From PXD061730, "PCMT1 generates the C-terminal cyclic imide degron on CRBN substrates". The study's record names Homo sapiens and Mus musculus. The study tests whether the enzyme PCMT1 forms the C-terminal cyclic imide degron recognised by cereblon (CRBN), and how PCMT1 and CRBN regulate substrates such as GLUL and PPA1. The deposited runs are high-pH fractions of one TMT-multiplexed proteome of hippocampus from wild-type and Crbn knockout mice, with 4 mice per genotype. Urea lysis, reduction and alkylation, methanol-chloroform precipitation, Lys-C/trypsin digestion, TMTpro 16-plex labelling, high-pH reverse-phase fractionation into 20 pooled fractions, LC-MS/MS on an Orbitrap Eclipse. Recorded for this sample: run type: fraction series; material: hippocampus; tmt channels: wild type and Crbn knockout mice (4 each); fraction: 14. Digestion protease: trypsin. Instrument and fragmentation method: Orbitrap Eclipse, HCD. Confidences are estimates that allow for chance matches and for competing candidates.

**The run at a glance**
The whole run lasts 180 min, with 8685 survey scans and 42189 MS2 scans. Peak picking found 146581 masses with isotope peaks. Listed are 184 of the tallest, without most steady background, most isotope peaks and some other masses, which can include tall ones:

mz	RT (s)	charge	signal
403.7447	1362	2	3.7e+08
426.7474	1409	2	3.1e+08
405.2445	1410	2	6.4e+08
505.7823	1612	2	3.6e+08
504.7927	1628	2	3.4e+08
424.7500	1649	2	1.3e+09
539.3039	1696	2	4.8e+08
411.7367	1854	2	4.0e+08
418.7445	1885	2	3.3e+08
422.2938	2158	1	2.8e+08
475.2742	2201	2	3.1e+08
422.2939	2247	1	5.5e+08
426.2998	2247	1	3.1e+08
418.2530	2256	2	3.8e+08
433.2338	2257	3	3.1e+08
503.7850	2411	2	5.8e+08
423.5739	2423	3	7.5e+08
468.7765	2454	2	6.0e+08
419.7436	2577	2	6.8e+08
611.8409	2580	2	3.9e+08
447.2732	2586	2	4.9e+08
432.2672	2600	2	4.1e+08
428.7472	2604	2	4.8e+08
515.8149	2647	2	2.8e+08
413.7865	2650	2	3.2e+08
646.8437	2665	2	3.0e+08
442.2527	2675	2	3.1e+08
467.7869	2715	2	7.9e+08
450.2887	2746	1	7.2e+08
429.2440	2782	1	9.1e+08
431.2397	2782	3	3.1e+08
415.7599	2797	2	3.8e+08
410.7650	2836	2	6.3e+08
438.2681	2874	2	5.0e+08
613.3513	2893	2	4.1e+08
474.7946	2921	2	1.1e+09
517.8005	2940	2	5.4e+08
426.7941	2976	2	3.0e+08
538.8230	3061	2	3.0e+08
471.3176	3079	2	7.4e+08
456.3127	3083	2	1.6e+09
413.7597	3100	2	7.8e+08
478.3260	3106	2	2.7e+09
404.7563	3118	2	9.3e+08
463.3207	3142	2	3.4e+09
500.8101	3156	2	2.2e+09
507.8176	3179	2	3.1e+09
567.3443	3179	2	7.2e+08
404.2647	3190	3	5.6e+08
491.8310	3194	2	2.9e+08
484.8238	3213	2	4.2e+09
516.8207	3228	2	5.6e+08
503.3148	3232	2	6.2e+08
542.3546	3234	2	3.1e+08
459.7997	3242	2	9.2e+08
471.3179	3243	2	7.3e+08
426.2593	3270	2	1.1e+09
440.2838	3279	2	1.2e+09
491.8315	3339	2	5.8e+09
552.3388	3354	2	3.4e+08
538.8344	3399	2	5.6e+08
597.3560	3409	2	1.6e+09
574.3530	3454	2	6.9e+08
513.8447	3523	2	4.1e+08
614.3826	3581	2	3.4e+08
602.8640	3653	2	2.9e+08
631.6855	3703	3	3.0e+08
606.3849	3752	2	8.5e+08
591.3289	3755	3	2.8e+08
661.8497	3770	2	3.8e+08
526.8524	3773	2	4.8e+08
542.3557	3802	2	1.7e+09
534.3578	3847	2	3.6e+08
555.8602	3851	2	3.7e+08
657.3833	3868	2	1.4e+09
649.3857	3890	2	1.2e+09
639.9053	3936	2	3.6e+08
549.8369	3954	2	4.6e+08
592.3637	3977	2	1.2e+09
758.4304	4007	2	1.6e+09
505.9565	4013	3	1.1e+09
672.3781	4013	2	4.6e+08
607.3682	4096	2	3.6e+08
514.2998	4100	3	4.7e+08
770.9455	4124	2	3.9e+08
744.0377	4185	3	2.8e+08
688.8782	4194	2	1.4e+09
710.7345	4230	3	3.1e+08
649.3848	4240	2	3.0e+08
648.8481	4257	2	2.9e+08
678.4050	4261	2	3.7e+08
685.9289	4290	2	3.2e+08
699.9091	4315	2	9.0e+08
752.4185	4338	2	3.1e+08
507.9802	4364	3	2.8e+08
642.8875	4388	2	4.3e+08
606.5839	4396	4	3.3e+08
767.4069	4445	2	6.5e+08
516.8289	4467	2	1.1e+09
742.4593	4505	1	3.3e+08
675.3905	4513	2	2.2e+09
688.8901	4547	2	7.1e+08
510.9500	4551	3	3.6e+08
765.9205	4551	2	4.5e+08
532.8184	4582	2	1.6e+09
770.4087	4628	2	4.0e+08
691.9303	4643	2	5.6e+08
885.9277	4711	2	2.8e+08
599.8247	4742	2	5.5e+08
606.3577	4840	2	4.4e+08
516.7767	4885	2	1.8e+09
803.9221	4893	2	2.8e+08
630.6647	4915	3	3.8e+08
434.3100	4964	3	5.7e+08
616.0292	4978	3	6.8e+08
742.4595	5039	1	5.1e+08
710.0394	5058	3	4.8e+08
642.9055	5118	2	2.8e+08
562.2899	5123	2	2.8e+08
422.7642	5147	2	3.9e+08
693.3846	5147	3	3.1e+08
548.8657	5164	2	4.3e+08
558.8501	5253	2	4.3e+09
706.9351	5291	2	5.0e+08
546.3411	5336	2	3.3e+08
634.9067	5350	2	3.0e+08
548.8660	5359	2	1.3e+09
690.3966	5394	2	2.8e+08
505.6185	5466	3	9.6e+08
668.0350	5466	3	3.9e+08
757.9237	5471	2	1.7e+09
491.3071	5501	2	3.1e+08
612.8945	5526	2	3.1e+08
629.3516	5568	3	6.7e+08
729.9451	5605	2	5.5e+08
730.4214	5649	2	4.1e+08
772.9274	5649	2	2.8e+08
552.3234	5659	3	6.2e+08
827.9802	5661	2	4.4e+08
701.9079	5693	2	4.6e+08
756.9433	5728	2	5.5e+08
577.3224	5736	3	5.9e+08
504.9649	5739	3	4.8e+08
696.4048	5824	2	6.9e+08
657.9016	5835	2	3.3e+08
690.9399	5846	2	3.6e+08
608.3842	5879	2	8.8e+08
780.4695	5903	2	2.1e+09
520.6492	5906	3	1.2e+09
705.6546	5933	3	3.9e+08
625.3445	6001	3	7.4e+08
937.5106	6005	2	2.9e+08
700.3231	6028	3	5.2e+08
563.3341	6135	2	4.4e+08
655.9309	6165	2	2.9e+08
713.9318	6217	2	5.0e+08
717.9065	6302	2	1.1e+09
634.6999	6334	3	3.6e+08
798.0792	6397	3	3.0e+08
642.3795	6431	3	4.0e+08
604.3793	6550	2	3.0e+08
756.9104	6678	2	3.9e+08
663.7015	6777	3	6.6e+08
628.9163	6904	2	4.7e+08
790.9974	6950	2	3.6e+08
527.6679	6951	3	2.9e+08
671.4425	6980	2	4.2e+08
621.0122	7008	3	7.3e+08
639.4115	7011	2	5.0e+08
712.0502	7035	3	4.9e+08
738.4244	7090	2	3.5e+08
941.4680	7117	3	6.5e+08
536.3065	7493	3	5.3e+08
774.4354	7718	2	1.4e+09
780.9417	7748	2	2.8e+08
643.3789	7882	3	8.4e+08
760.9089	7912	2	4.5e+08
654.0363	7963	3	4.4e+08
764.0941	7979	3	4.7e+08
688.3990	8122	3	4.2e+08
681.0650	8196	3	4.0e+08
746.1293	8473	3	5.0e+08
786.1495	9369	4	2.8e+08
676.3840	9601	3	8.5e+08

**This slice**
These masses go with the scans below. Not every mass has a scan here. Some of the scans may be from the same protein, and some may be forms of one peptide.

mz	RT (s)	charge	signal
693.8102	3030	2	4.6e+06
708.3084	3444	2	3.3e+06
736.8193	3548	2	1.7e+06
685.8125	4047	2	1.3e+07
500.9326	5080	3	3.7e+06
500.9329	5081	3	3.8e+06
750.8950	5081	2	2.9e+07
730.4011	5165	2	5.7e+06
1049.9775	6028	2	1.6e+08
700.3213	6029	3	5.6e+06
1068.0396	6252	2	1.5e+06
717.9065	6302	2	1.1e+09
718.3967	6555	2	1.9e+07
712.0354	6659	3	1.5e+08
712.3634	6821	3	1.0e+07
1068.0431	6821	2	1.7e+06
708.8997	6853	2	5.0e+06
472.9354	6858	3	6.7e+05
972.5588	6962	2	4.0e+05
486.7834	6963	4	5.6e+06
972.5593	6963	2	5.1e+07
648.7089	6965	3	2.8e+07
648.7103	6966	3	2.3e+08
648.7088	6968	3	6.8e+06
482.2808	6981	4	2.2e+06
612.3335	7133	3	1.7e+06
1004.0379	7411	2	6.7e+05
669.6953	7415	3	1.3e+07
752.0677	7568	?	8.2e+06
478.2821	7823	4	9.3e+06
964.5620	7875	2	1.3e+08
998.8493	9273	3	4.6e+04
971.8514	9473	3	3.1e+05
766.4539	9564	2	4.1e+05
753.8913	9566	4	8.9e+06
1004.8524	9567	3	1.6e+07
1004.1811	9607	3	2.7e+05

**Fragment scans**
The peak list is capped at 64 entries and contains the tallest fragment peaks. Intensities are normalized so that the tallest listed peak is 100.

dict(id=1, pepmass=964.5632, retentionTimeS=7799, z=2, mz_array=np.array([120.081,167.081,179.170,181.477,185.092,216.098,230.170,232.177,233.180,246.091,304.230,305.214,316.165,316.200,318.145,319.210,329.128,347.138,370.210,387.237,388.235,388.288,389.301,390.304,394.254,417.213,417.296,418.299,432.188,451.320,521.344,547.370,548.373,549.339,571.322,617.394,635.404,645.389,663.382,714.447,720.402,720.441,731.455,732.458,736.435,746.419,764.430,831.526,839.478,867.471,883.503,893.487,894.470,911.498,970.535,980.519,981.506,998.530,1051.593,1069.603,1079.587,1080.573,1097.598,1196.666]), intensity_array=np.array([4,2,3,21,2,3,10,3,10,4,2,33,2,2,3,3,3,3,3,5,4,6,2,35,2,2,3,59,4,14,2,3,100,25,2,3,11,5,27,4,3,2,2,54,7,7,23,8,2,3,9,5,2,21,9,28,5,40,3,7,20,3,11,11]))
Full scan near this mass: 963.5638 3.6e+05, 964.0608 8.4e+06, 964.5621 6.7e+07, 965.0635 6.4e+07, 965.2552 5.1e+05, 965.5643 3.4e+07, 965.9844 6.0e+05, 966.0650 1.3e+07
Rank 1: (tmtpro)-IMNTFSVVPSPK(tmtpro) - 0.99
Peak labels: {"F immonium": 120.081, "int PS-H2O": 167.081, "int PS": 185.092, "int NT": 216.098, "int MN": 246.091, "tag ion": 305.214, "int MNT-H2O": 329.128, "int MNT": 347.138, "a1": 390.304, "b1": 418.299, "y1": 451.320, "a2": 521.344, "y2": 548.373, "b2": 549.339, "y3-H2O": 617.394, "y3": 635.404, "b3": 663.382, "y4-H2O": 714.447, "y4": 732.458, "a4": 736.435, "b4-H2O": 746.419, "b4": 764.430, "y5": 831.526, "a5": 883.503, "b5-H2O": 893.487, "b5-NH3": 894.470, "b5": 911.498, "a6": 970.535, "b6-H2O": 980.519, "b6-NH3": 981.506, "b6": 998.530, "a7": 1069.603, "b7-H2O": 1079.587, "b7-NH3": 1080.573, "b7": 1097.598, "b8": 1196.666}

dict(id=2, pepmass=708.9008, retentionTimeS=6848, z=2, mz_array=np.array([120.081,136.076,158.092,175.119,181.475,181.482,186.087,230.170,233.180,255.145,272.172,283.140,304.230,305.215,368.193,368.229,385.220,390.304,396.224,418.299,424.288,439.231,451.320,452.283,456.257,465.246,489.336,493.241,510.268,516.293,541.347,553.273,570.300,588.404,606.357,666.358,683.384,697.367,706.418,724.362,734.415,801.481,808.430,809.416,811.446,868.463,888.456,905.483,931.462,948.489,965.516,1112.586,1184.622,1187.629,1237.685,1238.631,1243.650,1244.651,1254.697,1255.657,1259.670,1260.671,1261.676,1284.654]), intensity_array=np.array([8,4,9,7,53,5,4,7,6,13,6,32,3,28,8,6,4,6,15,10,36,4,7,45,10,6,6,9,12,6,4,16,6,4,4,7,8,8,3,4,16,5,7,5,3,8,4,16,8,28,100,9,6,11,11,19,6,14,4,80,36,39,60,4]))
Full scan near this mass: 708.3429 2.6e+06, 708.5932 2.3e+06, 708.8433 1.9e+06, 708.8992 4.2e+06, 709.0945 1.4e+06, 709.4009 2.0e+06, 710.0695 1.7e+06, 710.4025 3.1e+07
Rank 1: (tmtpro)-FPGQLNAD(-h2o)LR - 0.90
Peak labels: {"F immonium": 120.081, "y1-NH3": 158.092, "y1": 175.119, "int PGQ": 283.140, "tag ion": 305.215, "y3-NH3": 368.193, "y3": 385.220, "int PGQL": 396.224, "a1": 424.288, "y4-NH3": 439.231, "b1": 452.283, "y4": 456.257, "int PGQLN": 510.268, "y5-NH3": 553.273, "y5": 570.300, "b3": 606.357, "y6-NH3": 666.358, "y6": 683.384, "a4": 706.418, "b4": 734.415, "y7": 811.446, "y8": 868.463, "y9-NH3": 948.489, "y9": 965.516}

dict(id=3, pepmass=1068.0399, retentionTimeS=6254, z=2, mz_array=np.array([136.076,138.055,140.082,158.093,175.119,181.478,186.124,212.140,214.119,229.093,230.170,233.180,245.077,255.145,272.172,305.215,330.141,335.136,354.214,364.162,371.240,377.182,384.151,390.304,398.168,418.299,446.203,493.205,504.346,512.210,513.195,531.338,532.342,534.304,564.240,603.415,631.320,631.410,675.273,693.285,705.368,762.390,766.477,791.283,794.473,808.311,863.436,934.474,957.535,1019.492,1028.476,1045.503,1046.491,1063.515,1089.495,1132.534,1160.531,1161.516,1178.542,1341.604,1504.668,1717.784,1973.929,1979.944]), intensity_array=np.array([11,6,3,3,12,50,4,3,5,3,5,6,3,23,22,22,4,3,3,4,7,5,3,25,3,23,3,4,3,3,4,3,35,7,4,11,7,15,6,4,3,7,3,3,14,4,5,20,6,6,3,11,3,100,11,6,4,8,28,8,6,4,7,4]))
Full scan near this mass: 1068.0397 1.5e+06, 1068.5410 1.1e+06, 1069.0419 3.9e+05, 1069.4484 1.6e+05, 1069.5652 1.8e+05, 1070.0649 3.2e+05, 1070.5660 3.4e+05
Rank 1: (tmtpro)-INVYYN(deam)EATGGNYVPR - 0.99
Peak labels: {"Y immonium": 136.076, "y1-NH3": 158.093, "y1": 175.119, "int NV-CO": 186.124, "int NV": 214.119, "int GGN": 229.093, "int N(deam)E": 245.077, "y2-NH3": 255.145, "y2": 272.172, "tag ion": 305.215, "int TGGN": 330.141, "int GNY": 335.136, "y3-NH3": 354.214, "y3": 371.240, "int NVY": 377.182, "a1": 390.304, "b1": 418.299, "a2": 504.346, "b2": 532.342, "y4": 534.304, "a3": 603.415, "y5-NH3": 631.320, "b3": 631.410, "y6": 705.368, "y7": 762.390, "a4": 766.477, "b4": 794.473, "y8": 863.436, "y9": 934.474, "b5": 957.535, "y10-H2O": 1045.503, "y10-NH3": 1046.491, "y10": 1063.515, "y11-H2O": 1160.531, "y11-NH3": 1161.516, "y11": 1178.542, "y12": 1341.604, "y13": 1504.668, "y15": 1717.784}

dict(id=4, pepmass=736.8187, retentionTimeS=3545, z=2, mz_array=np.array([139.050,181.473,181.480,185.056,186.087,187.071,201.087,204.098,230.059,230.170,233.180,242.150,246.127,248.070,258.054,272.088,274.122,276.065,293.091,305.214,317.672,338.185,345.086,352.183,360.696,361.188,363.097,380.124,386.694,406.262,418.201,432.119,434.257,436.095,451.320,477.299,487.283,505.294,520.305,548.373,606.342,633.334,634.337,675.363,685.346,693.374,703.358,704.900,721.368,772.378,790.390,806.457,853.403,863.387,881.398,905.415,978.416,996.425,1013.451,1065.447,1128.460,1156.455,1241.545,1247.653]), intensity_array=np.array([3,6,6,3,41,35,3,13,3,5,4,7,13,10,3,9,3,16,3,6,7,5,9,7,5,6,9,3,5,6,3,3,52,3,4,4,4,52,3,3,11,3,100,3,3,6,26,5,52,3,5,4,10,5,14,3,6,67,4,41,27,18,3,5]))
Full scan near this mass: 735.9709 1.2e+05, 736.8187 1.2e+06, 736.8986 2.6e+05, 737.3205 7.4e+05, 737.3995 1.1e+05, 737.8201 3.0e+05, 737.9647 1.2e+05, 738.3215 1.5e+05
Rank 1: (tmtpro)-EAESC(cam)DC(cam)LQG - 0.99
Peak labels: {"y2-H2O": 186.087, "y2-NH3": 187.071, "int AE": 201.087, "y2": 204.098, "int SC(cam)-H2O": 230.059, "int LQ": 242.150, "int C(cam)L-CO": 246.127, "int SC(cam)": 248.070, "int C(cam)L": 274.122, "int C(cam)D": 276.065, "tag ion": 305.214, "int SC(cam)D-H2O": 345.086, "int SC(cam)D": 363.097, "a1": 406.262, "b1": 434.257, "int C(cam)DC(cam)": 436.095, "a2": 477.299, "b2-H2O": 487.283, "b2": 505.294, "a3": 606.342, "b3": 634.337, "a4": 693.374, "b4-H2O": 703.358, "b4": 721.368, "a5": 853.403, "b5-H2O": 863.387, "b5": 881.398, "b6-H2O": 978.416, "b6": 996.425, "a7": 1128.460, "b7": 1156.455}

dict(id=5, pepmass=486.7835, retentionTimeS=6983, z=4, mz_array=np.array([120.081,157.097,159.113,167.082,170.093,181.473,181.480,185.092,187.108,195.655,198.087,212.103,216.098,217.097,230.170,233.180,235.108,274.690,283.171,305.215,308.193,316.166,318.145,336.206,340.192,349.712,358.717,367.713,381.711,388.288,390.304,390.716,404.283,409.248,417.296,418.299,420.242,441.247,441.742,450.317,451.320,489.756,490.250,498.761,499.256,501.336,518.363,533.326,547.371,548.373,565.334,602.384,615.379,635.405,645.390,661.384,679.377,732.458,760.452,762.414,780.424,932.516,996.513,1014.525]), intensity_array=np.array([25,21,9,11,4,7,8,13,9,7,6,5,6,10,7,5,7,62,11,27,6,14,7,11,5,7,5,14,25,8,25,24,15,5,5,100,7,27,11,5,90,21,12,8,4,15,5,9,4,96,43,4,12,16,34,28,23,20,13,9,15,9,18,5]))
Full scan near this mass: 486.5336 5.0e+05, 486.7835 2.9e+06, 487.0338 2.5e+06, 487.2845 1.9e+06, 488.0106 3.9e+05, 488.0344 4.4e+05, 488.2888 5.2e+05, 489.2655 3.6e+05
Against scan 1, this peptide measures about 15.99 Da heavier. Recurring here: scan 1's b1, y1, y2, y3 and y4. Moved by the same mass: scan 1's b2 to 565.334, b3 to 679.377, b4 to 780.424, b6 to 1014.525.
Rank 1: (tmtpro)-IM(ox)NTFSVVPSPK(tmtpro) - 0.99
Peak labels: {"F immonium": 120.081, "int PS-CO": 157.097, "int SV-CO": 159.113, "int PS-H2O": 167.082, "int PS": 185.092, "int SV": 187.108, "int NT-H2O": 198.087, "int NT": 216.098, "int FS-H2O": 217.097, "int FS": 235.108, "y2++": 274.690, "tag ion": 305.215, "a1": 390.304, "b1": 418.299, "y1": 451.320, "b2-CH4SO": 501.336, "y2": 548.373, "b2": 565.334, "b3-CH4SO": 615.379, "y3": 635.405, "b3": 679.377, "y4": 732.458, "b4-H2O": 762.414, "b4": 780.424, "b6-H2O": 996.513, "b6": 1014.525}

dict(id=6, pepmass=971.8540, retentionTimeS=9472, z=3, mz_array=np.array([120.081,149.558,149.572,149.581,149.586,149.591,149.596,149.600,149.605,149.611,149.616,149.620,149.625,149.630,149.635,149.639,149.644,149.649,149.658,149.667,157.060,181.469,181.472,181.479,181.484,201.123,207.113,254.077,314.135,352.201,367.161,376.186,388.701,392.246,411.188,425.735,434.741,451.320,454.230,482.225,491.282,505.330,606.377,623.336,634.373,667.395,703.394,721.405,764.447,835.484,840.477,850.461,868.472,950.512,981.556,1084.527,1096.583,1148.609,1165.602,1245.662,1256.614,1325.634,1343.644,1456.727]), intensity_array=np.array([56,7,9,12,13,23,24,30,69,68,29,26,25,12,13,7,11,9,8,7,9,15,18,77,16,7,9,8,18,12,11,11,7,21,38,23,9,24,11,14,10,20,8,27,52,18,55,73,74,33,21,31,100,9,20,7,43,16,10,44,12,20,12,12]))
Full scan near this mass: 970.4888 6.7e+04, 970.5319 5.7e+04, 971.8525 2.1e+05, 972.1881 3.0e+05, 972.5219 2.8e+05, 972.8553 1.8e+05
Rank 1: (tmtpro)-SLESFLDC(cam)SLVLPPTDAPSEK(tmtpro) - 0.99
Peak labels: {"F immonium": 120.081, "int SL": 201.123, "int PTD": 314.135, "int FLD": 376.186, "b1": 392.246, "int PPTD": 411.188, "y1": 451.320, "int PPTDA": 482.225, "b2": 505.330, "a3": 606.377, "y9++": 623.336, "b3": 634.373, "y3": 667.395, "b4-H2O": 703.394, "b4": 721.405, "y4": 764.447, "y5": 835.484, "a5": 840.477, "b5-H2O": 850.461, "b5": 868.472, "y6": 950.512, "b6": 981.556, "b7": 1096.583, "y8": 1148.609, "y9": 1245.662, "b8": 1256.614, "b9-H2O": 1325.634, "b9": 1343.644, "b10": 1456.727}

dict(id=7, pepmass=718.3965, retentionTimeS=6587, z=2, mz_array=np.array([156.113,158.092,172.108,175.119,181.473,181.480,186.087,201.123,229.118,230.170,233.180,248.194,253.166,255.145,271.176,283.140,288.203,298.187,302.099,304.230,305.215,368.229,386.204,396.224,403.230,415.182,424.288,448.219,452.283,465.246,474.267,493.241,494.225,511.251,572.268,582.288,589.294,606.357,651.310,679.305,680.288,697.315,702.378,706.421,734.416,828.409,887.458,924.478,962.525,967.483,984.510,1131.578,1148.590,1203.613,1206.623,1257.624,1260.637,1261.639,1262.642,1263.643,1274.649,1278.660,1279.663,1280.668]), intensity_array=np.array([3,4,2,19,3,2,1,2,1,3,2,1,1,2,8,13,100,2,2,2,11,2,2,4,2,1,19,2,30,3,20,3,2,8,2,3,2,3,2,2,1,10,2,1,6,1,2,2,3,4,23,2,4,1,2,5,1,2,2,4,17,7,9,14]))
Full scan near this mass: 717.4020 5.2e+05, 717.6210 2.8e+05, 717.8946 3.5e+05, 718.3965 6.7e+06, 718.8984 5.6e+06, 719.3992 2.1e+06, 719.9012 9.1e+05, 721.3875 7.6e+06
Against scan 2, this peptide measures about 18.99 Da heavier. Recurring here: scan 2's b1, b3, b4 and y1. Shifted by that mass: that scan's y5 to 589.294, y6 to 702.378, y8 to 887.458, y9 to 984.510.
Rank 1: (tmtpro)-FPGQLN(deam)ADLR - 0.99
Peak labels: {"y1-NH3": 158.092, "y1": 175.119, "int GQ": 186.087, "int LN(deam)-CO": 201.123, "int LN(deam)": 229.118, "y2-NH3": 271.176, "int PGQ": 283.140, "y2": 288.203, "int N(deam)AD": 302.099, "tag ion": 305.215, "y3-NH3": 386.204, "int PGQL": 396.224, "y3": 403.230, "int LN(deam)AD": 415.182, "a1": 424.288, "b1": 452.283, "y4": 474.267, "int PGQLN(deam)": 511.251, "y5-NH3": 572.268, "int PGQLN(deam)A": 582.288, "y5": 589.294, "b3": 606.357, "y6": 702.378, "a4": 706.421, "b4": 734.416, "y8": 887.458, "b6": 962.525, "y9-NH3": 967.483, "y9": 984.510, "b8": 1148.590}

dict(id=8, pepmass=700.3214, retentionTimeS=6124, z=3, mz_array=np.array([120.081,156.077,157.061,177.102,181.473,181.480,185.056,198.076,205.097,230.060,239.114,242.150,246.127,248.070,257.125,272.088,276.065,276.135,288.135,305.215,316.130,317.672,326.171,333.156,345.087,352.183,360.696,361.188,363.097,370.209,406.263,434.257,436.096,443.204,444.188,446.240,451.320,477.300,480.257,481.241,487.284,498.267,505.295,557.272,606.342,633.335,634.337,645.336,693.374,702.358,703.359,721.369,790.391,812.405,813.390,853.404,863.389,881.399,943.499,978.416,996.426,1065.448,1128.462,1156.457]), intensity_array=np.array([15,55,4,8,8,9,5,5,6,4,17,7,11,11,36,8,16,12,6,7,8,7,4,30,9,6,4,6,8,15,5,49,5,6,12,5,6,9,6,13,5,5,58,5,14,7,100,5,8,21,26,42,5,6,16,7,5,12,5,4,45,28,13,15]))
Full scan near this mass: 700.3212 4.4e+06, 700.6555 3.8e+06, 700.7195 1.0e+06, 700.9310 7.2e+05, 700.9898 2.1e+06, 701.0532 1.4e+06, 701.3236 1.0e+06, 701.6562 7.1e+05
Against scan 4, the neutral mass is about 626.32 Da heavier. Shared peaks include that scan's b1, b2, b3, b4, b5, b6 and b7.
Rank 1: (tmtpro)-EAESC(cam)DC(cam)LQGFQLTH - 0.99
Peak labels: {"F immonium": 120.081, "y1": 156.077, "int GF-CO": 177.102, "int GF": 205.097, "int SC(cam)-H2O": 230.060, "y2-H2O": 239.114, "int LQ": 242.150, "int SC(cam)": 248.070, "y2": 257.125, "int C(cam)D": 276.065, "int FQ": 276.135, "tag ion": 305.215, "int QGF": 333.156, "int SC(cam)D-H2O": 345.087, "int SC(cam)D": 363.097, "y3": 370.209, "a1": 406.263, "b1": 434.257, "int C(cam)DC(cam)": 436.096, "int LQGF": 446.240, "a2": 477.300, "y4-H2O": 480.257, "y4-NH3": 481.241, "b2-H2O": 487.284, "y4": 498.267, "b2": 505.295, "a3": 606.342, "b3": 634.337, "y5": 645.336, "a4": 693.374, "y6": 702.358, "b4-H2O": 703.359, "b4": 721.369, "y7-H2O": 812.405, "y7-NH3": 813.390, "a5": 853.404, "b5-H2O": 863.389, "b5": 881.399, "y8": 943.499, "b6-H2O": 978.416, "b6": 996.426, "a7": 1128.462, "b7": 1156.457}

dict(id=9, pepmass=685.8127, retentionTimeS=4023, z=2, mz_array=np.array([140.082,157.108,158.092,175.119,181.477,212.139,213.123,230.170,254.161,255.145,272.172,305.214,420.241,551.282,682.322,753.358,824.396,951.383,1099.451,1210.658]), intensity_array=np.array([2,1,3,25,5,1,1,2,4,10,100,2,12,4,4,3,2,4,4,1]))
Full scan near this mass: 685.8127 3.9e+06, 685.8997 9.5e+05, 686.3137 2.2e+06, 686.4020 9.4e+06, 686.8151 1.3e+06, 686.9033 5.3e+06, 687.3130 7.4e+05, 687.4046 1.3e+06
Rank 1: (tmtpro)-N(deam)MMAAC(cam)DPR - 0.99
Peak labels: {"y1-H2O": 157.108, "y1-NH3": 158.092, "y1": 175.119, "y2-H2O": 254.161, "y2-NH3": 255.145, "y2": 272.172, "tag ion": 305.214, "b1": 420.241, "b2": 551.282, "b3": 682.322, "b4": 753.358, "b5": 824.396, "y8": 951.383, "b7": 1099.451}

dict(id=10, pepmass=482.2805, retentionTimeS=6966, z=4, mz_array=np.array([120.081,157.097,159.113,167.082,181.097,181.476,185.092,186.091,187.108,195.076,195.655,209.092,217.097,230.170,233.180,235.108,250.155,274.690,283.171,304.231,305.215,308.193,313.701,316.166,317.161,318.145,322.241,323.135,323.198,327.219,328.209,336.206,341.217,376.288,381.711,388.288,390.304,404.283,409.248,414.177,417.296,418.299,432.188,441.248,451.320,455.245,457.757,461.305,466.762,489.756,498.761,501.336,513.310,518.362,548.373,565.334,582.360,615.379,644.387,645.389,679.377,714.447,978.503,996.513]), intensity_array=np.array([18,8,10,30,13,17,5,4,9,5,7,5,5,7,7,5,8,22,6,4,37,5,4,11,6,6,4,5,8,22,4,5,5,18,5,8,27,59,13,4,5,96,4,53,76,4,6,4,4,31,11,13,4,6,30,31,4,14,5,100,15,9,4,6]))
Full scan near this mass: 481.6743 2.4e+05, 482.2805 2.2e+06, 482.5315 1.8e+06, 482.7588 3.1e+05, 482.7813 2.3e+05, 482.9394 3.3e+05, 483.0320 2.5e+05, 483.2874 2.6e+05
Relative to scan 5, the neutral mass is about 18.01 Da lighter. Shared peaks include that scan's b1, b2, b3, y1, y2 and y2++. Shifted by that mass: that scan's b6 to 996.513.
Rank 1: (tmtpro)-IM(ox)NT(-h2o)FSVVPSPK(tmtpro) - 0.85; or something unlisted - 0.15
Peak labels: {"F immonium": 120.081, "y2++": 274.690, "tag ion": 305.215, "int T(-h2o)FS": 318.145, "a1": 390.304, "b1": 418.299, "int NT(-h2o)FS": 432.188, "y1": 451.320, "b2-CH4SO": 501.336, "y2": 548.373, "b2": 565.334, "b3-CH4SO": 615.379, "b3": 679.377, "y4-H2O": 714.447, "b6-H2O": 978.503, "b6": 996.513}

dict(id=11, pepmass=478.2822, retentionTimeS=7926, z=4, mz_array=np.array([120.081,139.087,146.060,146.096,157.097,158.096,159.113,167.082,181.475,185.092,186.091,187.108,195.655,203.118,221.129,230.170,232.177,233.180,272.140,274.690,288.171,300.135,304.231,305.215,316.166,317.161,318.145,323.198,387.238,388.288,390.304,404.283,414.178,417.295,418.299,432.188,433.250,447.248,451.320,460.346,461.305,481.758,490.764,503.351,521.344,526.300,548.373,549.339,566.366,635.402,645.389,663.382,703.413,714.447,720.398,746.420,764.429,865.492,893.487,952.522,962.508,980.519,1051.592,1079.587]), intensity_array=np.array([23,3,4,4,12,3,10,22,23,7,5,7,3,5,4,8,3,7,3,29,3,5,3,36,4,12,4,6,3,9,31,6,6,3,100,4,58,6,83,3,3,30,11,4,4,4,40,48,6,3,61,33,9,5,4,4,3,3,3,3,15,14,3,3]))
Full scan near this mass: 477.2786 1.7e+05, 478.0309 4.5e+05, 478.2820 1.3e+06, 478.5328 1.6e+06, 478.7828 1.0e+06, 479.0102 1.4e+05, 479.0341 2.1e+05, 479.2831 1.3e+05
Against scan 10, this peptide measures about 15.99 Da lighter. The peaks in common include scan 10's b1, y1, y2 and y2++. Shifted by that mass: that scan's b2 to 549.339, b3 to 663.382, b6 to 980.519.
Rank 1: (tmtpro)-IMNTFS(-h2o)VVPSPK(tmtpro) - 0.55; or (tmtpro)-IMNT(-h2o)FSVVPSPK(tmtpro) - 0.30; or something unlisted - 0.15
Peak labels for the first candidate: {"F immonium": 120.081, "int PS-CO": 157.097, "int PS-H2O": 167.082, "int PS": 185.092, "y2++": 274.690, "int TFS(-h2o)-H2O": 300.135, "tag ion": 305.215, "int FS(-h2o)V": 316.166, "int TFS(-h2o)": 318.145, "a1": 390.304, "b1": 418.299, "int NTFS(-h2o)": 432.188, "y1": 451.320, "a2": 521.344, "y2": 548.373, "b2": 549.339, "y3": 635.402, "b3": 663.382, "y4-H2O": 714.447, "b4-H2O": 746.420, "b4": 764.429, "b5-H2O": 893.487, "a6": 952.522, "b6-H2O": 962.508, "b6": 980.519, "a7": 1051.592, "b7": 1079.587}

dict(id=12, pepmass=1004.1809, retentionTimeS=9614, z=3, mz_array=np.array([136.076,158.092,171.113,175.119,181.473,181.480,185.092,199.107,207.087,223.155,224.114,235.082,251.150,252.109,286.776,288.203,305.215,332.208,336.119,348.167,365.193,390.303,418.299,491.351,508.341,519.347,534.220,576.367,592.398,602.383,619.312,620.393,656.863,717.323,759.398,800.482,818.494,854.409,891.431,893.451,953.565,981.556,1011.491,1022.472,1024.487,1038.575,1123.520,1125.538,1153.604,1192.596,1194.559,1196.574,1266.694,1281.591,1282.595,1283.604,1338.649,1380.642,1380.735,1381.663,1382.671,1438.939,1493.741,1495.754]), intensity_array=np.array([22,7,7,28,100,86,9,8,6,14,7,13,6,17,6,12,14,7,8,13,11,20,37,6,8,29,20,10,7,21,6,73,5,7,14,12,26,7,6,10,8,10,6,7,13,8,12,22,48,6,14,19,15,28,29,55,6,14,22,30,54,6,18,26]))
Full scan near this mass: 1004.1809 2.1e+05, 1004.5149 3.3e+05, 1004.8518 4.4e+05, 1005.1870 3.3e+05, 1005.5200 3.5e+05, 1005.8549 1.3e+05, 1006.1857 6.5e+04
Rank 1: (tmtpro)-LTTPTYGDLNHLVSAT(-h2o)M(ox)SGVTTC(cam)LR - 0.45; or (tmtpro)-LTTPTYGDLNHLVSATM(ox)S(-h2o)GVTTC(cam)LR - 0.15; or (tmtpro)-LTTPTYGDLNHLVSATM(ox)SGVT(-h2o)TC(cam)LR - 0.15; or (tmtpro)-LTTPTYGDLNHLVSATM(ox)SGVTT(-h2o)C(cam)LR - 0.15
Peak labels for the first candidate: {"Y immonium": 136.076, "y1-NH3": 158.092, "int TP-CO": 171.113, "y1": 175.119, "int TP": 199.107, "int HL-CO": 223.155, "int NH-CO": 224.114, "int HL": 251.150, "int NH": 252.109, "y2": 288.203, "tag ion": 305.215, "int YGD": 336.119, "int LNH": 365.193, "a1": 390.303, "b1": 418.299, "a2": 491.351, "b2": 519.347, "int PTYGD": 534.220, "a3": 592.398, "b3-H2O": 602.383, "b3": 620.393, "b11++": 759.398, "b5-H2O": 800.482, "b5": 818.494, "y8": 893.451, "a6": 953.565, "b6": 981.556, "y9-H2O": 1022.472, "b7": 1038.575, "y10": 1123.520, "b8": 1153.604, "y11": 1194.559, "b9": 1266.694, "y12": 1281.591, "y12 isotope": 1282.595, "b10": 1380.735, "y14": 1493.741}

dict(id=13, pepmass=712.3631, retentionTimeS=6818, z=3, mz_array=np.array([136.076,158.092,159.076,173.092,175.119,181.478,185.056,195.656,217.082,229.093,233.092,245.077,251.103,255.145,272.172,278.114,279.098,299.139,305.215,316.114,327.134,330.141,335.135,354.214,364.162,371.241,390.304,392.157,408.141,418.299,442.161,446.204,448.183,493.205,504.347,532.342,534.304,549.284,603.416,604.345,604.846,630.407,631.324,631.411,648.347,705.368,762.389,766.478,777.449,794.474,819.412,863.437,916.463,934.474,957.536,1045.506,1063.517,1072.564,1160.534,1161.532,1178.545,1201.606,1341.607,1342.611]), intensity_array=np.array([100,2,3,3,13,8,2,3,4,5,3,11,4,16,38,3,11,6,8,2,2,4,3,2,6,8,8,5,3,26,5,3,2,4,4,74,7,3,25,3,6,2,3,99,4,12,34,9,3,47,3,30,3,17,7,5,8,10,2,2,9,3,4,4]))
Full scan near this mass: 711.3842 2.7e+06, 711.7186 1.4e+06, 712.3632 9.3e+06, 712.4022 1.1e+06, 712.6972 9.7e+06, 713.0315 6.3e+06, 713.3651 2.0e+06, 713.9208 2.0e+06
The same neutral mass as scan 3, in a different charge state, but 9 min later. The peaks in common include that scan's y4, y6, y7, y8, y9, y10, y11 and y12.
Rank 1: (tmtpro)-INVYYN(deam)EATGGNYVPR - 0.99
Peak labels: {"Y immonium": 136.076, "y1-NH3": 158.092, "int TG": 159.076, "int AT": 173.092, "y1": 175.119, "int N(deam)E-CO": 217.082, "int GGN": 229.093, "int N(deam)E": 245.077, "int YN(deam)-CO": 251.103, "y2-NH3": 255.145, "y2": 272.172, "int NY": 278.114, "int YN(deam)": 279.098, "int YY-CO": 299.139, "tag ion": 305.215, "int N(deam)EA": 316.114, "int YY": 327.134, "int TGGN": 330.141, "int GNY": 335.135, "y3-NH3": 354.214, "y3": 371.241, "a1": 390.304, "int GGNY": 392.157, "int YN(deam)E": 408.141, "b1": 418.299, "int YYN(deam)": 442.161, "a2": 504.347, "b2": 532.342, "y4": 534.304, "a3": 603.416, "y5-NH3": 631.324, "b3": 631.411, "y5": 648.347, "y6": 705.368, "y7": 762.389, "a4": 766.478, "b4-NH3": 777.449, "b4": 794.474, "y8": 863.437, "y9-H2O": 916.463, "y9": 934.474, "b5": 957.536, "y10-H2O": 1045.506, "y10": 1063.517, "b6": 1072.564, "y11-H2O": 1160.534, "y11-H2O isotope": 1161.532, "y11": 1178.545, "b7": 1201.606, "y12": 1341.607, "y12 isotope": 1342.611}

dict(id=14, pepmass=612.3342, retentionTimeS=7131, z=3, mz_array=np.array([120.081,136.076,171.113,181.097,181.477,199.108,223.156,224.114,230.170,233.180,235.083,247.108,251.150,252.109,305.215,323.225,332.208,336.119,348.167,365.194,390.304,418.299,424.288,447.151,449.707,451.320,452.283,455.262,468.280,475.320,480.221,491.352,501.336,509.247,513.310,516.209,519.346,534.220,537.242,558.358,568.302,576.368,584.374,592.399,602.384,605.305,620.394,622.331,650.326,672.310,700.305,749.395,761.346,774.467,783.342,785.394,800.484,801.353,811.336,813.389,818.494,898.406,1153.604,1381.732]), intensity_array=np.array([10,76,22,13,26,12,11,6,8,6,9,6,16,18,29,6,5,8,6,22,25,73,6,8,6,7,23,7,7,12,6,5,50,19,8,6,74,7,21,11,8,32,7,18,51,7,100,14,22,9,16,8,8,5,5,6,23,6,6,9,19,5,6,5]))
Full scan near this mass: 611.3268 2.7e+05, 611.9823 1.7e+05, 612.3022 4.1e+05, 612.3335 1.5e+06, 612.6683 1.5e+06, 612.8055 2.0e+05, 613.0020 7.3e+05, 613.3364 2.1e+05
Rank 1: (tmtpro)-LTTPTYGDLNHLVS - 0.80; or something unlisted - 0.20
Peak labels: {"Y immonium": 136.076, "int TP-CO": 171.113, "int TP-H2O": 181.097, "int TP": 199.108, "int HL-CO": 223.156, "int NH-CO": 224.114, "int HL": 251.150, "int NH": 252.109, "tag ion": 305.215, "int YGD": 336.119, "int LNH": 365.194, "a1": 390.304, "b1": 418.299, "y4": 455.262, "int DLNH": 480.221, "a2": 491.352, "b2-H2O": 501.336, "b2": 519.346, "int PTYGD": 534.220, "a3": 592.399, "b3-H2O": 602.384, "b3": 620.394, "b5-H2O": 800.484, "b5": 818.494, "b8": 1153.604}

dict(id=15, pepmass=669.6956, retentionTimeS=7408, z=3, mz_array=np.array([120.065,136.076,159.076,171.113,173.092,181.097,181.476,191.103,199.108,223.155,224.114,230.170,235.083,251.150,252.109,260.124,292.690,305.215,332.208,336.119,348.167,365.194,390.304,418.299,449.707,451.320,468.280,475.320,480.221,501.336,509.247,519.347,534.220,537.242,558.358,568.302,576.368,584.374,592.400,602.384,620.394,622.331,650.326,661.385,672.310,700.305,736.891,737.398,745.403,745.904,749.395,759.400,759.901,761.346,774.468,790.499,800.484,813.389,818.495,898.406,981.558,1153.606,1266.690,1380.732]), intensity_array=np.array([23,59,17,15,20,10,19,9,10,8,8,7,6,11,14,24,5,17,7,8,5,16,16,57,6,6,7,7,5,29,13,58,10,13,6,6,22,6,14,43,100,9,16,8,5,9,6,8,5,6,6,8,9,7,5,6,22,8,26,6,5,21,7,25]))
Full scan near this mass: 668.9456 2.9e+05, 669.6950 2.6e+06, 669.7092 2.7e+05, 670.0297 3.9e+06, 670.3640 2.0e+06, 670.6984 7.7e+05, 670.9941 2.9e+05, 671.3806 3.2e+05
Rank 1: (tmtpro)-LTTPTYGDLNHLVSAT - 0.99
Peak labels: {"y1": 120.065, "Y immonium": 136.076, "int SA": 159.076, "int TP-CO": 171.113, "y2-H2O": 173.092, "int TP-H2O": 181.097, "y2": 191.103, "int TP": 199.108, "int HL-CO": 223.155, "int NH-CO": 224.114, "int HL": 251.150, "int NH": 252.109, "y3-H2O": 260.124, "tag ion": 305.215, "int YGD": 336.119, "int LNH": 365.194, "a1": 390.304, "b1": 418.299, "int DLNH": 480.221, "b2-H2O": 501.336, "b2": 519.347, "int PTYGD": 534.220, "a3": 592.400, "b3-H2O": 602.384, "b3": 620.394, "b11++": 759.400, "b11++ isotope": 759.901, "a5": 790.499, "b5-H2O": 800.484, "b5": 818.495, "b6": 981.558, "b8": 1153.606, "b9": 1266.690, "b10": 1380.732}

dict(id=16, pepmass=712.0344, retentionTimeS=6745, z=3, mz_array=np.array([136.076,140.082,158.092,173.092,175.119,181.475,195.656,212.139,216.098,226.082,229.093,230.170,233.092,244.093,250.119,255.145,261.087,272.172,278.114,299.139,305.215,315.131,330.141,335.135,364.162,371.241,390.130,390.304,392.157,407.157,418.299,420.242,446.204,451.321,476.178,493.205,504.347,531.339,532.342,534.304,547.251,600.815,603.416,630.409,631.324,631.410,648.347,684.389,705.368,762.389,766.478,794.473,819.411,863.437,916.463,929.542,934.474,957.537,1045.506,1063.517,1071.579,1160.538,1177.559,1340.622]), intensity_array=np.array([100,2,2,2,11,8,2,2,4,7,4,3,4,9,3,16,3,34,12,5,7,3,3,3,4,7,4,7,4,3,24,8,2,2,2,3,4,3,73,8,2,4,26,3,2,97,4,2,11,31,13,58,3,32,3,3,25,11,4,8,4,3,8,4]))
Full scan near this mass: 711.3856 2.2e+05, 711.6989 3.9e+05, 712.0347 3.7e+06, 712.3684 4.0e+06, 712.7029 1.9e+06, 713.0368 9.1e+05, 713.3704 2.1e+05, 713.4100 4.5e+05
Relative to scan 3, the neutral mass is about 0.98 Da lighter. Recurring here: scan 3's y2, y3, y4, y6, y7, y8, y9 and y10. Moved by the same mass: scan 3's y11 to 1177.559, y12 to 1340.622.
Rank 1: (tmtpro)-INVYYNEATGGNYVPR - 0.99
Peak labels: {"Y immonium": 136.076, "y1-NH3": 158.092, "int AT": 173.092, "y1": 175.119, "int TGG": 216.098, "int NE-H2O": 226.082, "int GGN": 229.093, "int NE": 244.093, "int YN-CO": 250.119, "y2-NH3": 255.145, "y2": 272.172, "int YN": 278.114, "tag ion": 305.215, "int NEA": 315.131, "int TGGN": 330.141, "int GNY": 335.135, "y3": 371.241, "a1": 390.304, "int GGNY": 392.157, "int YNE": 407.157, "b1": 418.299, "a2": 504.347, "b2": 532.342, "y4": 534.304, "a3": 603.416, "y5-NH3": 631.324, "b3": 631.410, "y5": 648.347, "y6": 705.368, "y7": 762.389, "a4": 766.478, "b4": 794.473, "y8": 863.437, "y9-H2O": 916.463, "a5": 929.542, "y9": 934.474, "b5": 957.537, "y10-H2O": 1045.506, "y10": 1063.517, "b6": 1071.579, "y11-NH3": 1160.538, "y11": 1177.559, "y12": 1340.622}

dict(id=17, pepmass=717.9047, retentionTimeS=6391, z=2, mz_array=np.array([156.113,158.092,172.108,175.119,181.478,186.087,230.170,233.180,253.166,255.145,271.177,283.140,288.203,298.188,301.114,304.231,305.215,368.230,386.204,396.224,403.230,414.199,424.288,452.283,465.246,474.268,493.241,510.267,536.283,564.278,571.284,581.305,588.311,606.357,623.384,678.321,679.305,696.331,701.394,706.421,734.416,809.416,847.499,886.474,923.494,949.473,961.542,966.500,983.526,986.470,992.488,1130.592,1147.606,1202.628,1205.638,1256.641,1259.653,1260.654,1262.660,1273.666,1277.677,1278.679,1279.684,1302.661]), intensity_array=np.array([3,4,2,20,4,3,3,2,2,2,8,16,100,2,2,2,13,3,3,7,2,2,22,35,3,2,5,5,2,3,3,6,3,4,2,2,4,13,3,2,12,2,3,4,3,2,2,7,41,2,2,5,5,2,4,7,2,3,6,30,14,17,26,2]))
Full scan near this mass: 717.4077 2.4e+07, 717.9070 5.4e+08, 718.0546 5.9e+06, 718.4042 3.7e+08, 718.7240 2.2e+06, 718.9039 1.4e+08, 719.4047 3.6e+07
Relative to scan 7, the neutral mass is about 0.98 Da lighter. Shared peaks include scan 7's b1, b3, b4, y1, y2, y3 and y4. Shifted by that mass: that scan's b6 to 961.542, b8 to 1147.606, y5 to 588.311, y6 to 701.394, y8 to 886.474.
Rank 1: (tmtpro)-FPGQLNADLR - 0.99
Peak labels: {"y1-NH3": 158.092, "y1": 175.119, "int GQ": 186.087, "y2-NH3": 271.177, "int PGQ": 283.140, "y2": 288.203, "int NAD": 301.114, "tag ion": 305.215, "y3-NH3": 386.204, "int PGQL": 396.224, "y3": 403.230, "int LNAD": 414.199, "a1": 424.288, "b1": 452.283, "y4": 474.268, "int PGQLN": 510.267, "y5-NH3": 571.284, "int PGQLNA": 581.305, "y5": 588.311, "b3": 606.357, "y6": 701.394, "a4": 706.421, "b4": 734.416, "b5": 847.499, "y8": 886.474, "b6": 961.542, "y9-NH3": 966.500, "y9": 983.526, "b8": 1147.606}

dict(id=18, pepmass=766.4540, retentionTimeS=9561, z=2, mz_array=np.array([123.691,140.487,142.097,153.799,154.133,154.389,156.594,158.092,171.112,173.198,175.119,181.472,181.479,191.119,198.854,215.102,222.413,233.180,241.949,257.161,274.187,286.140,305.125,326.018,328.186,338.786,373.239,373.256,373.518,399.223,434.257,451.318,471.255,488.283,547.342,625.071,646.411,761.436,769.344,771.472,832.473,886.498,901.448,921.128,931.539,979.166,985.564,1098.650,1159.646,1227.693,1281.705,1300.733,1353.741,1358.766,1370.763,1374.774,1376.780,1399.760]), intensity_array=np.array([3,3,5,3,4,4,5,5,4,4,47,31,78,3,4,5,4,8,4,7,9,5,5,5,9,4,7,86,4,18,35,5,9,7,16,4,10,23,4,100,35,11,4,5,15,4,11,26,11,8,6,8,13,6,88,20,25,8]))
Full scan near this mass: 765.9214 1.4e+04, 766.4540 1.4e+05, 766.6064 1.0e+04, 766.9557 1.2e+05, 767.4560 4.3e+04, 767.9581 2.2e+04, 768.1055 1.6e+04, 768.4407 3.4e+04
Rank 1: (tmtpro)-ELVDAVLDVVR - 0.99
Peak labels: {"y1-NH3": 158.092, "int AV": 171.112, "y1": 175.119, "int VD": 215.102, "y2-NH3": 257.161, "y2": 274.187, "int VDA": 286.140, "int LVD": 328.186, "y3": 373.256, "int LVDA": 399.223, "b1": 434.257, "y4-NH3": 471.255, "y4": 488.283, "b2": 547.342, "b3": 646.411, "b4": 761.436, "y7": 771.472, "b5": 832.473, "y8": 886.498, "b6": 931.539, "y9": 985.564, "y10": 1098.650, "b8": 1159.646}

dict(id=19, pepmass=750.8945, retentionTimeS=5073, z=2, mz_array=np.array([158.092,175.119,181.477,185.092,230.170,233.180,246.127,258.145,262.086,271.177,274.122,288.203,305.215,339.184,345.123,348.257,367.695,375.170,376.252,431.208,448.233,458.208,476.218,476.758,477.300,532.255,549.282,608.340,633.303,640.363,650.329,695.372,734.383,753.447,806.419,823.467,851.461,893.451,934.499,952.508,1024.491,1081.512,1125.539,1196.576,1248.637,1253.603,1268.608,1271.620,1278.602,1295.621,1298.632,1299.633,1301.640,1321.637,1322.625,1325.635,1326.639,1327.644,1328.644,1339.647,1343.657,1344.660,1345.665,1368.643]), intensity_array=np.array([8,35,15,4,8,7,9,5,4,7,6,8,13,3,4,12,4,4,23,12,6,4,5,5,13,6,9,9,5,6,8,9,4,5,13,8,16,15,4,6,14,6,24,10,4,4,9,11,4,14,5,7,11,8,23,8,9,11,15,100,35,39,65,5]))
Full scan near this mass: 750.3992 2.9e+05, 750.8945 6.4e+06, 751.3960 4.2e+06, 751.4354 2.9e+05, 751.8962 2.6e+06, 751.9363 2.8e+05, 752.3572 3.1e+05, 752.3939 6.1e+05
Rank 1: (tmtpro)-ATMSGVTTC(cam)LR - 0.99
Peak labels: {"y1-NH3": 158.092, "y1": 175.119, "int GVT": 258.145, "y2-NH3": 271.177, "y2": 288.203, "tag ion": 305.215, "a1": 348.257, "int TC(cam)L": 375.170, "b1": 376.252, "y3-NH3": 431.208, "y3": 448.233, "int TTC(cam)L": 476.218, "b2": 477.300, "y4-NH3": 532.255, "y4": 549.282, "b3": 608.340, "y5-NH3": 633.303, "y5": 650.329, "b4": 695.372, "b5-H2O": 734.383, "y7": 806.419, "a6": 823.467, "b6": 851.461, "y8": 893.451, "b7-H2O": 934.499, "b7": 952.508, "y9": 1024.491, "y10": 1125.539}

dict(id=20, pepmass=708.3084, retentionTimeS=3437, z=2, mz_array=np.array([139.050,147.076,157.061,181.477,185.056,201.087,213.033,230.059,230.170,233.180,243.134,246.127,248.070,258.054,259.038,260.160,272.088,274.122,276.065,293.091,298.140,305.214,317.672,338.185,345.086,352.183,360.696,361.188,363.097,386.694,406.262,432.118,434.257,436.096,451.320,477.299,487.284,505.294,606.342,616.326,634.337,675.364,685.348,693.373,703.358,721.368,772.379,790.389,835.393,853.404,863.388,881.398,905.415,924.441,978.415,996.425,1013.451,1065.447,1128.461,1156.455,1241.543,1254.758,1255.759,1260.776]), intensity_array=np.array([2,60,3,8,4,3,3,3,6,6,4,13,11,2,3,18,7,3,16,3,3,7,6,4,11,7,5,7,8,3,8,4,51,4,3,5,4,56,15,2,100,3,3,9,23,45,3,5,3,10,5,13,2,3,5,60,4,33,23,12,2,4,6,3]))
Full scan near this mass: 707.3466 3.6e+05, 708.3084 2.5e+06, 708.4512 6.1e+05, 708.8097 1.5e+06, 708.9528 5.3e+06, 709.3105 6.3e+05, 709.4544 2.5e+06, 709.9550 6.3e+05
Compared with scan 4, the neutral mass is about 57.02 Da lighter. The peaks in common include scan 4's b1, b2, b3, b4, b5, b6 and b7. Shifted by that mass: scan 4's y2 to 147.076 (y1 here).
Rank 1: (tmtpro)-EAESC(cam)DC(cam)LQ - 0.99
Peak labels: {"y1": 147.076, "int AE": 201.087, "int SC(cam)-H2O": 230.059, "y2-NH3": 243.134, "int C(cam)L-CO": 246.127, "int SC(cam)": 248.070, "y2": 260.160, "int C(cam)L": 274.122, "int C(cam)D": 276.065, "tag ion": 305.214, "int SC(cam)D-H2O": 345.086, "int SC(cam)D": 363.097, "a1": 406.262, "b1": 434.257, "int C(cam)DC(cam)": 436.096, "a2": 477.299, "b2-H2O": 487.284, "b2": 505.294, "a3": 606.342, "b3-H2O": 616.326, "b3": 634.337, "a4": 693.373, "b4-H2O": 703.358, "b4": 721.368, "a5": 853.404, "b5-H2O": 863.388, "b5": 881.398, "b6-H2O": 978.415, "b6": 996.425, "a7": 1128.461, "b7": 1156.455}

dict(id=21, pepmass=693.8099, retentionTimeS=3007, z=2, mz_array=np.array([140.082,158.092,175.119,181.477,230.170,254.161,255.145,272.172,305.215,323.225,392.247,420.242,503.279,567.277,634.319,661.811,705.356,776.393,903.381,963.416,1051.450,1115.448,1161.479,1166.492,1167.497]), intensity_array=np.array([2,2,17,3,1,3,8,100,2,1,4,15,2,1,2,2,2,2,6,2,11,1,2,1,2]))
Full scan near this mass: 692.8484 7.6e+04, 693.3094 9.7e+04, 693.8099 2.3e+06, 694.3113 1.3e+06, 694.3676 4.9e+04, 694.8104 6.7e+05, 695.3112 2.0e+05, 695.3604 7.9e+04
Against scan 9, the neutral mass is about 15.99 Da heavier. Recurring here: that scan's b1, y1 and y2. Shifted by that mass: that scan's b2 to 567.277, b7 to 1115.448.
Rank 1: (tmtpro)-N(deam)M(ox)MAAC(cam)DPR - 0.95
Peak labels: {"y1-NH3": 158.092, "y1": 175.119, "y2-H2O": 254.161, "y2-NH3": 255.145, "y2": 272.172, "tag ion": 305.215, "a1": 392.247, "b1": 420.242, "b2-CH4SO": 503.279, "b2": 567.277, "b3-CH4SO": 634.319, "prec-CH4SO++": 661.811, "b4-CH4SO": 705.356, "b5-CH4SO": 776.393, "y8-CH4SO": 903.381, "b7-CH4SO": 1051.450, "b7": 1115.448}

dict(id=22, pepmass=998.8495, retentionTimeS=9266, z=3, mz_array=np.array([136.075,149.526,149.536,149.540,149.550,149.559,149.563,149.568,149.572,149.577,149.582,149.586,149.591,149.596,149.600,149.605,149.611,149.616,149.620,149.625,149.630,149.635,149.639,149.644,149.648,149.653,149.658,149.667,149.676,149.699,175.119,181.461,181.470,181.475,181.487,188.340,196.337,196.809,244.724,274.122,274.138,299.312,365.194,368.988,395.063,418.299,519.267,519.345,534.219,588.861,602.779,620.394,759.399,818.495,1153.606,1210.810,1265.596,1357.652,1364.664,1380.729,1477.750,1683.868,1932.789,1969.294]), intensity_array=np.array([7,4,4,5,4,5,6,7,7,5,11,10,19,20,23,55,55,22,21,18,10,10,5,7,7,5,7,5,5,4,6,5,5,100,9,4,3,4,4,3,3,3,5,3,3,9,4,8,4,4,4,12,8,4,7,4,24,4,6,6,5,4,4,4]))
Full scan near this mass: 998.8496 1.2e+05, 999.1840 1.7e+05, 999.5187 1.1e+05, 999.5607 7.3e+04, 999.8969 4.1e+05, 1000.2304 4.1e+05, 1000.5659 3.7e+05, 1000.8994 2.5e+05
Rank 1: (tmtpro)-LTTPTYGDLNHLVSATMSGVT(-h2o)TC(cam)LR - 0.05; or (tmtpro)-LTTPTYGDLNHLVSATMSGVTT(-h2o)C(cam)LR - 0.05; or (tmtpro)-LTTPTYGDLNHLVSATMS(-h2o)GVTTC(cam)LR - 0.05; or (tmtpro)-LTTPTYGDLNHLVSAT(-h2o)MSGVTTC(cam)LR - 0.05; or something unlisted - 0.80
Peak labels for the first candidate: {"Y immonium": 136.075, "y1": 175.119, "b1": 418.299, "b2": 519.345, "b3": 620.394, "b11++": 759.399, "b5": 818.495, "b8": 1153.606, "y12": 1265.596, "y13": 1364.664, "b10": 1380.729, "y14": 1477.750}

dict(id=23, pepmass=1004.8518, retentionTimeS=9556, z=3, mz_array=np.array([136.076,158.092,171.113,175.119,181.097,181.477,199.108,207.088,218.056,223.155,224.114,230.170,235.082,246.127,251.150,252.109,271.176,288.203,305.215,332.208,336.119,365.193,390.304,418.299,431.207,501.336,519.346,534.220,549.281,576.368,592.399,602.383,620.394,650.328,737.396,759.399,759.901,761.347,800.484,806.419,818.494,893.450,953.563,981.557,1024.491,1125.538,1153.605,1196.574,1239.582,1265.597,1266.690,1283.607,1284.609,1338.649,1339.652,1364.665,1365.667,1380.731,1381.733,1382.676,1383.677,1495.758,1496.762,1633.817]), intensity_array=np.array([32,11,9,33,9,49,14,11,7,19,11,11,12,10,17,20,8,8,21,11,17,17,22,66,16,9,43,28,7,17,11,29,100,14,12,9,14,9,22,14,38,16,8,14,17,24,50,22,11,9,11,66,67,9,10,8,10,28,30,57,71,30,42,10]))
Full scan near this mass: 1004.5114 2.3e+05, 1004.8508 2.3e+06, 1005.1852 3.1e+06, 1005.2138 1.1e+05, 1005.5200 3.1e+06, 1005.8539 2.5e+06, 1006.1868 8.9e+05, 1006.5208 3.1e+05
Against scan 15, the neutral mass is about 1005.47 Da heavier. The peaks in common include scan 15's b2, b3, b5, b6, b8, b9, b10 and b11++. Moved by the same mass: scan 15's y1 to 1125.538 (y10 here), y2 to 1196.574 (y11 here).
Rank 1: (tmtpro)-LTTPTYGDLNHLVSATMSGVTTC(cam)LR - 0.99
Peak labels: {"Y immonium": 136.076, "y1-NH3": 158.092, "int TP-CO": 171.113, "y1": 175.119, "int TP-H2O": 181.097, "int TP": 199.108, "int HL-CO": 223.155, "int NH-CO": 224.114, "int HL": 251.150, "int NH": 252.109, "y2-NH3": 271.176, "y2": 288.203, "tag ion": 305.215, "int YGD": 336.119, "int LNH": 365.193, "a1": 390.304, "b1": 418.299, "y3-NH3": 431.207, "b2-H2O": 501.336, "b2": 519.346, "int PTYGD": 534.220, "y4": 549.281, "a3": 592.399, "b3-H2O": 602.383, "b3": 620.394, "y5": 650.328, "b11++": 759.399, "b11++ isotope": 759.901, "b5-H2O": 800.484, "y7": 806.419, "b5": 818.494, "y8": 893.450, "a6": 953.563, "b6": 981.557, "y9": 1024.491, "y10": 1125.538, "b8": 1153.605, "y11": 1196.574, "y12-H2O": 1265.597, "b9": 1266.690, "y12": 1283.607, "y12 isotope": 1284.609, "y13-H2O": 1364.665, "y13-H2O isotope": 1365.667, "b10": 1380.731, "b10 isotope": 1381.733, "y13": 1382.676, "y13 isotope": 1383.677, "y14": 1495.758, "y14 isotope": 1496.762}

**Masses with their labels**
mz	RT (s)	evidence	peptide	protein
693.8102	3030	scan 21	(tmtpro)-N(deam)M(ox)MAAC(cam)DPR	Tubb4a (or a close relative)
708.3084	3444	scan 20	(tmtpro)-EAESC(cam)DC(cam)LQ	Tubb4a (or a close relative)
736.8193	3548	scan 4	(tmtpro)-EAESC(cam)DC(cam)LQG	Tubb4a (or a close relative)
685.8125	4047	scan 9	(tmtpro)-N(deam)MMAAC(cam)DPR	Tubb4a (or a close relative)
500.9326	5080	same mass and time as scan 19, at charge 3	(tmtpro)-ATMSGVTTC(cam)LR	Tubb4a (or a close relative)
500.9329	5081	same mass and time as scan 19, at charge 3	(tmtpro)-ATMSGVTTC(cam)LR	Tubb4a (or a close relative)
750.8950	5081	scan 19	(tmtpro)-ATMSGVTTC(cam)LR	Tubb4a (or a close relative)
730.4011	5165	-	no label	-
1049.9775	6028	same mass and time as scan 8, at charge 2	(tmtpro)-EAESC(cam)DC(cam)LQGFQLTH	Tubb4a (or a close relative)
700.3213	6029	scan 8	(tmtpro)-EAESC(cam)DC(cam)LQGFQLTH	Tubb4a (or a close relative)
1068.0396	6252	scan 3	(tmtpro)-INVYYN(deam)EATGGNYVPR	Tubb4a
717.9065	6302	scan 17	(tmtpro)-FPGQLNADLR	Tubb4a (or a close relative)
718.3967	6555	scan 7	(tmtpro)-FPGQLN(deam)ADLR	Tubb4a (or a close relative)
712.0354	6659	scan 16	(tmtpro)-INVYYNEATGGNYVPR	Tubb4a
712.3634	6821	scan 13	(tmtpro)-INVYYN(deam)EATGGNYVPR	Tubb4a
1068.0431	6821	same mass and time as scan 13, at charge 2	(tmtpro)-INVYYN(deam)EATGGNYVPR	Tubb4a
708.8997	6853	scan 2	(tmtpro)-FPGQLNAD(-h2o)LR	Tubb4a (or a close relative)
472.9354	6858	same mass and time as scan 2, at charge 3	(tmtpro)-FPGQLNAD(-h2o)LR	Tubb4a (or a close relative)
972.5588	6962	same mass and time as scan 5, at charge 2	(tmtpro)-IM(ox)NTFSVVPSPK(tmtpro)	Tubb4a (or a close relative)
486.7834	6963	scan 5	(tmtpro)-IM(ox)NTFSVVPSPK(tmtpro)	Tubb4a (or a close relative)
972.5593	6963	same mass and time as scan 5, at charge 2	(tmtpro)-IM(ox)NTFSVVPSPK(tmtpro)	Tubb4a (or a close relative)
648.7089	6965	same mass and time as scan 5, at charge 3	(tmtpro)-IM(ox)NTFSVVPSPK(tmtpro)	Tubb4a (or a close relative)
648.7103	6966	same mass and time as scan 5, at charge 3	(tmtpro)-IM(ox)NTFSVVPSPK(tmtpro)	Tubb4a (or a close relative)
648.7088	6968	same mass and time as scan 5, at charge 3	(tmtpro)-IM(ox)NTFSVVPSPK(tmtpro)	Tubb4a (or a close relative)
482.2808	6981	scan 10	(tmtpro)-IM(ox)NT(-h2o)FSVVPSPK(tmtpro)	Tubb4a (or a close relative)
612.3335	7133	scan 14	(tmtpro)-LTTPTYGDLNHLVS (uncertain)	Tubb4a (or a close relative), if the peptide is right
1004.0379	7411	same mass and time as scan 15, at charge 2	(tmtpro)-LTTPTYGDLNHLVSAT	Tubb4a (or a close relative)
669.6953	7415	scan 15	(tmtpro)-LTTPTYGDLNHLVSAT	Tubb4a (or a close relative)
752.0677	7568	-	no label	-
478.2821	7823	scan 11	(tmtpro)-IMNTFS(-h2o)VVPSPK(tmtpro) (site uncertain)	Tubb4a (or a close relative)
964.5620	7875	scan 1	(tmtpro)-IMNTFSVVPSPK(tmtpro)	Tubb4a (or a close relative)
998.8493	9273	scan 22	(tmtpro)-LTTPTYGDLNHLVSATMSGVT(-h2o)TC(cam)LR (only a guess)	Tubb4a (or a close relative), if the peptide is right
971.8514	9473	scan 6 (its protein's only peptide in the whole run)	(tmtpro)-SLESFLDC(cam)SLVLPPTDAPSEK(tmtpro)	Slc4a1 (rests on one peptide)
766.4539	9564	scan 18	(tmtpro)-ELVDAVLDVVR	Tubb4a (or a close relative)
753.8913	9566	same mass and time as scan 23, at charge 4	(tmtpro)-LTTPTYGDLNHLVSATMSGVTTC(cam)LR	Tubb4a (or a close relative)
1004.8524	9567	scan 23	(tmtpro)-LTTPTYGDLNHLVSATMSGVTTC(cam)LR	Tubb4a (or a close relative)
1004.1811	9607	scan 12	(tmtpro)-LTTPTYGDLNHLVSAT(-h2o)M(ox)SGVTTC(cam)LR (site uncertain)	Tubb4a (or a close relative)

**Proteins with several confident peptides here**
- Scans 1, 2, 3, 4, 5, 7, 8, 9, 10, 11, 12, 13, 15, 16, 17, 18, 19, 20, 21 and 23: 11 peptides of Tubulin beta-4A chain (Tubb4a, Q9D6F9). These scans cover residues 47-62, 111-121, 123-137, 163-174, 217-251 and 298-306 of its 444 residues. 10 of the peptides could also come from a close relative. Scans 14 and 22 may belong here too.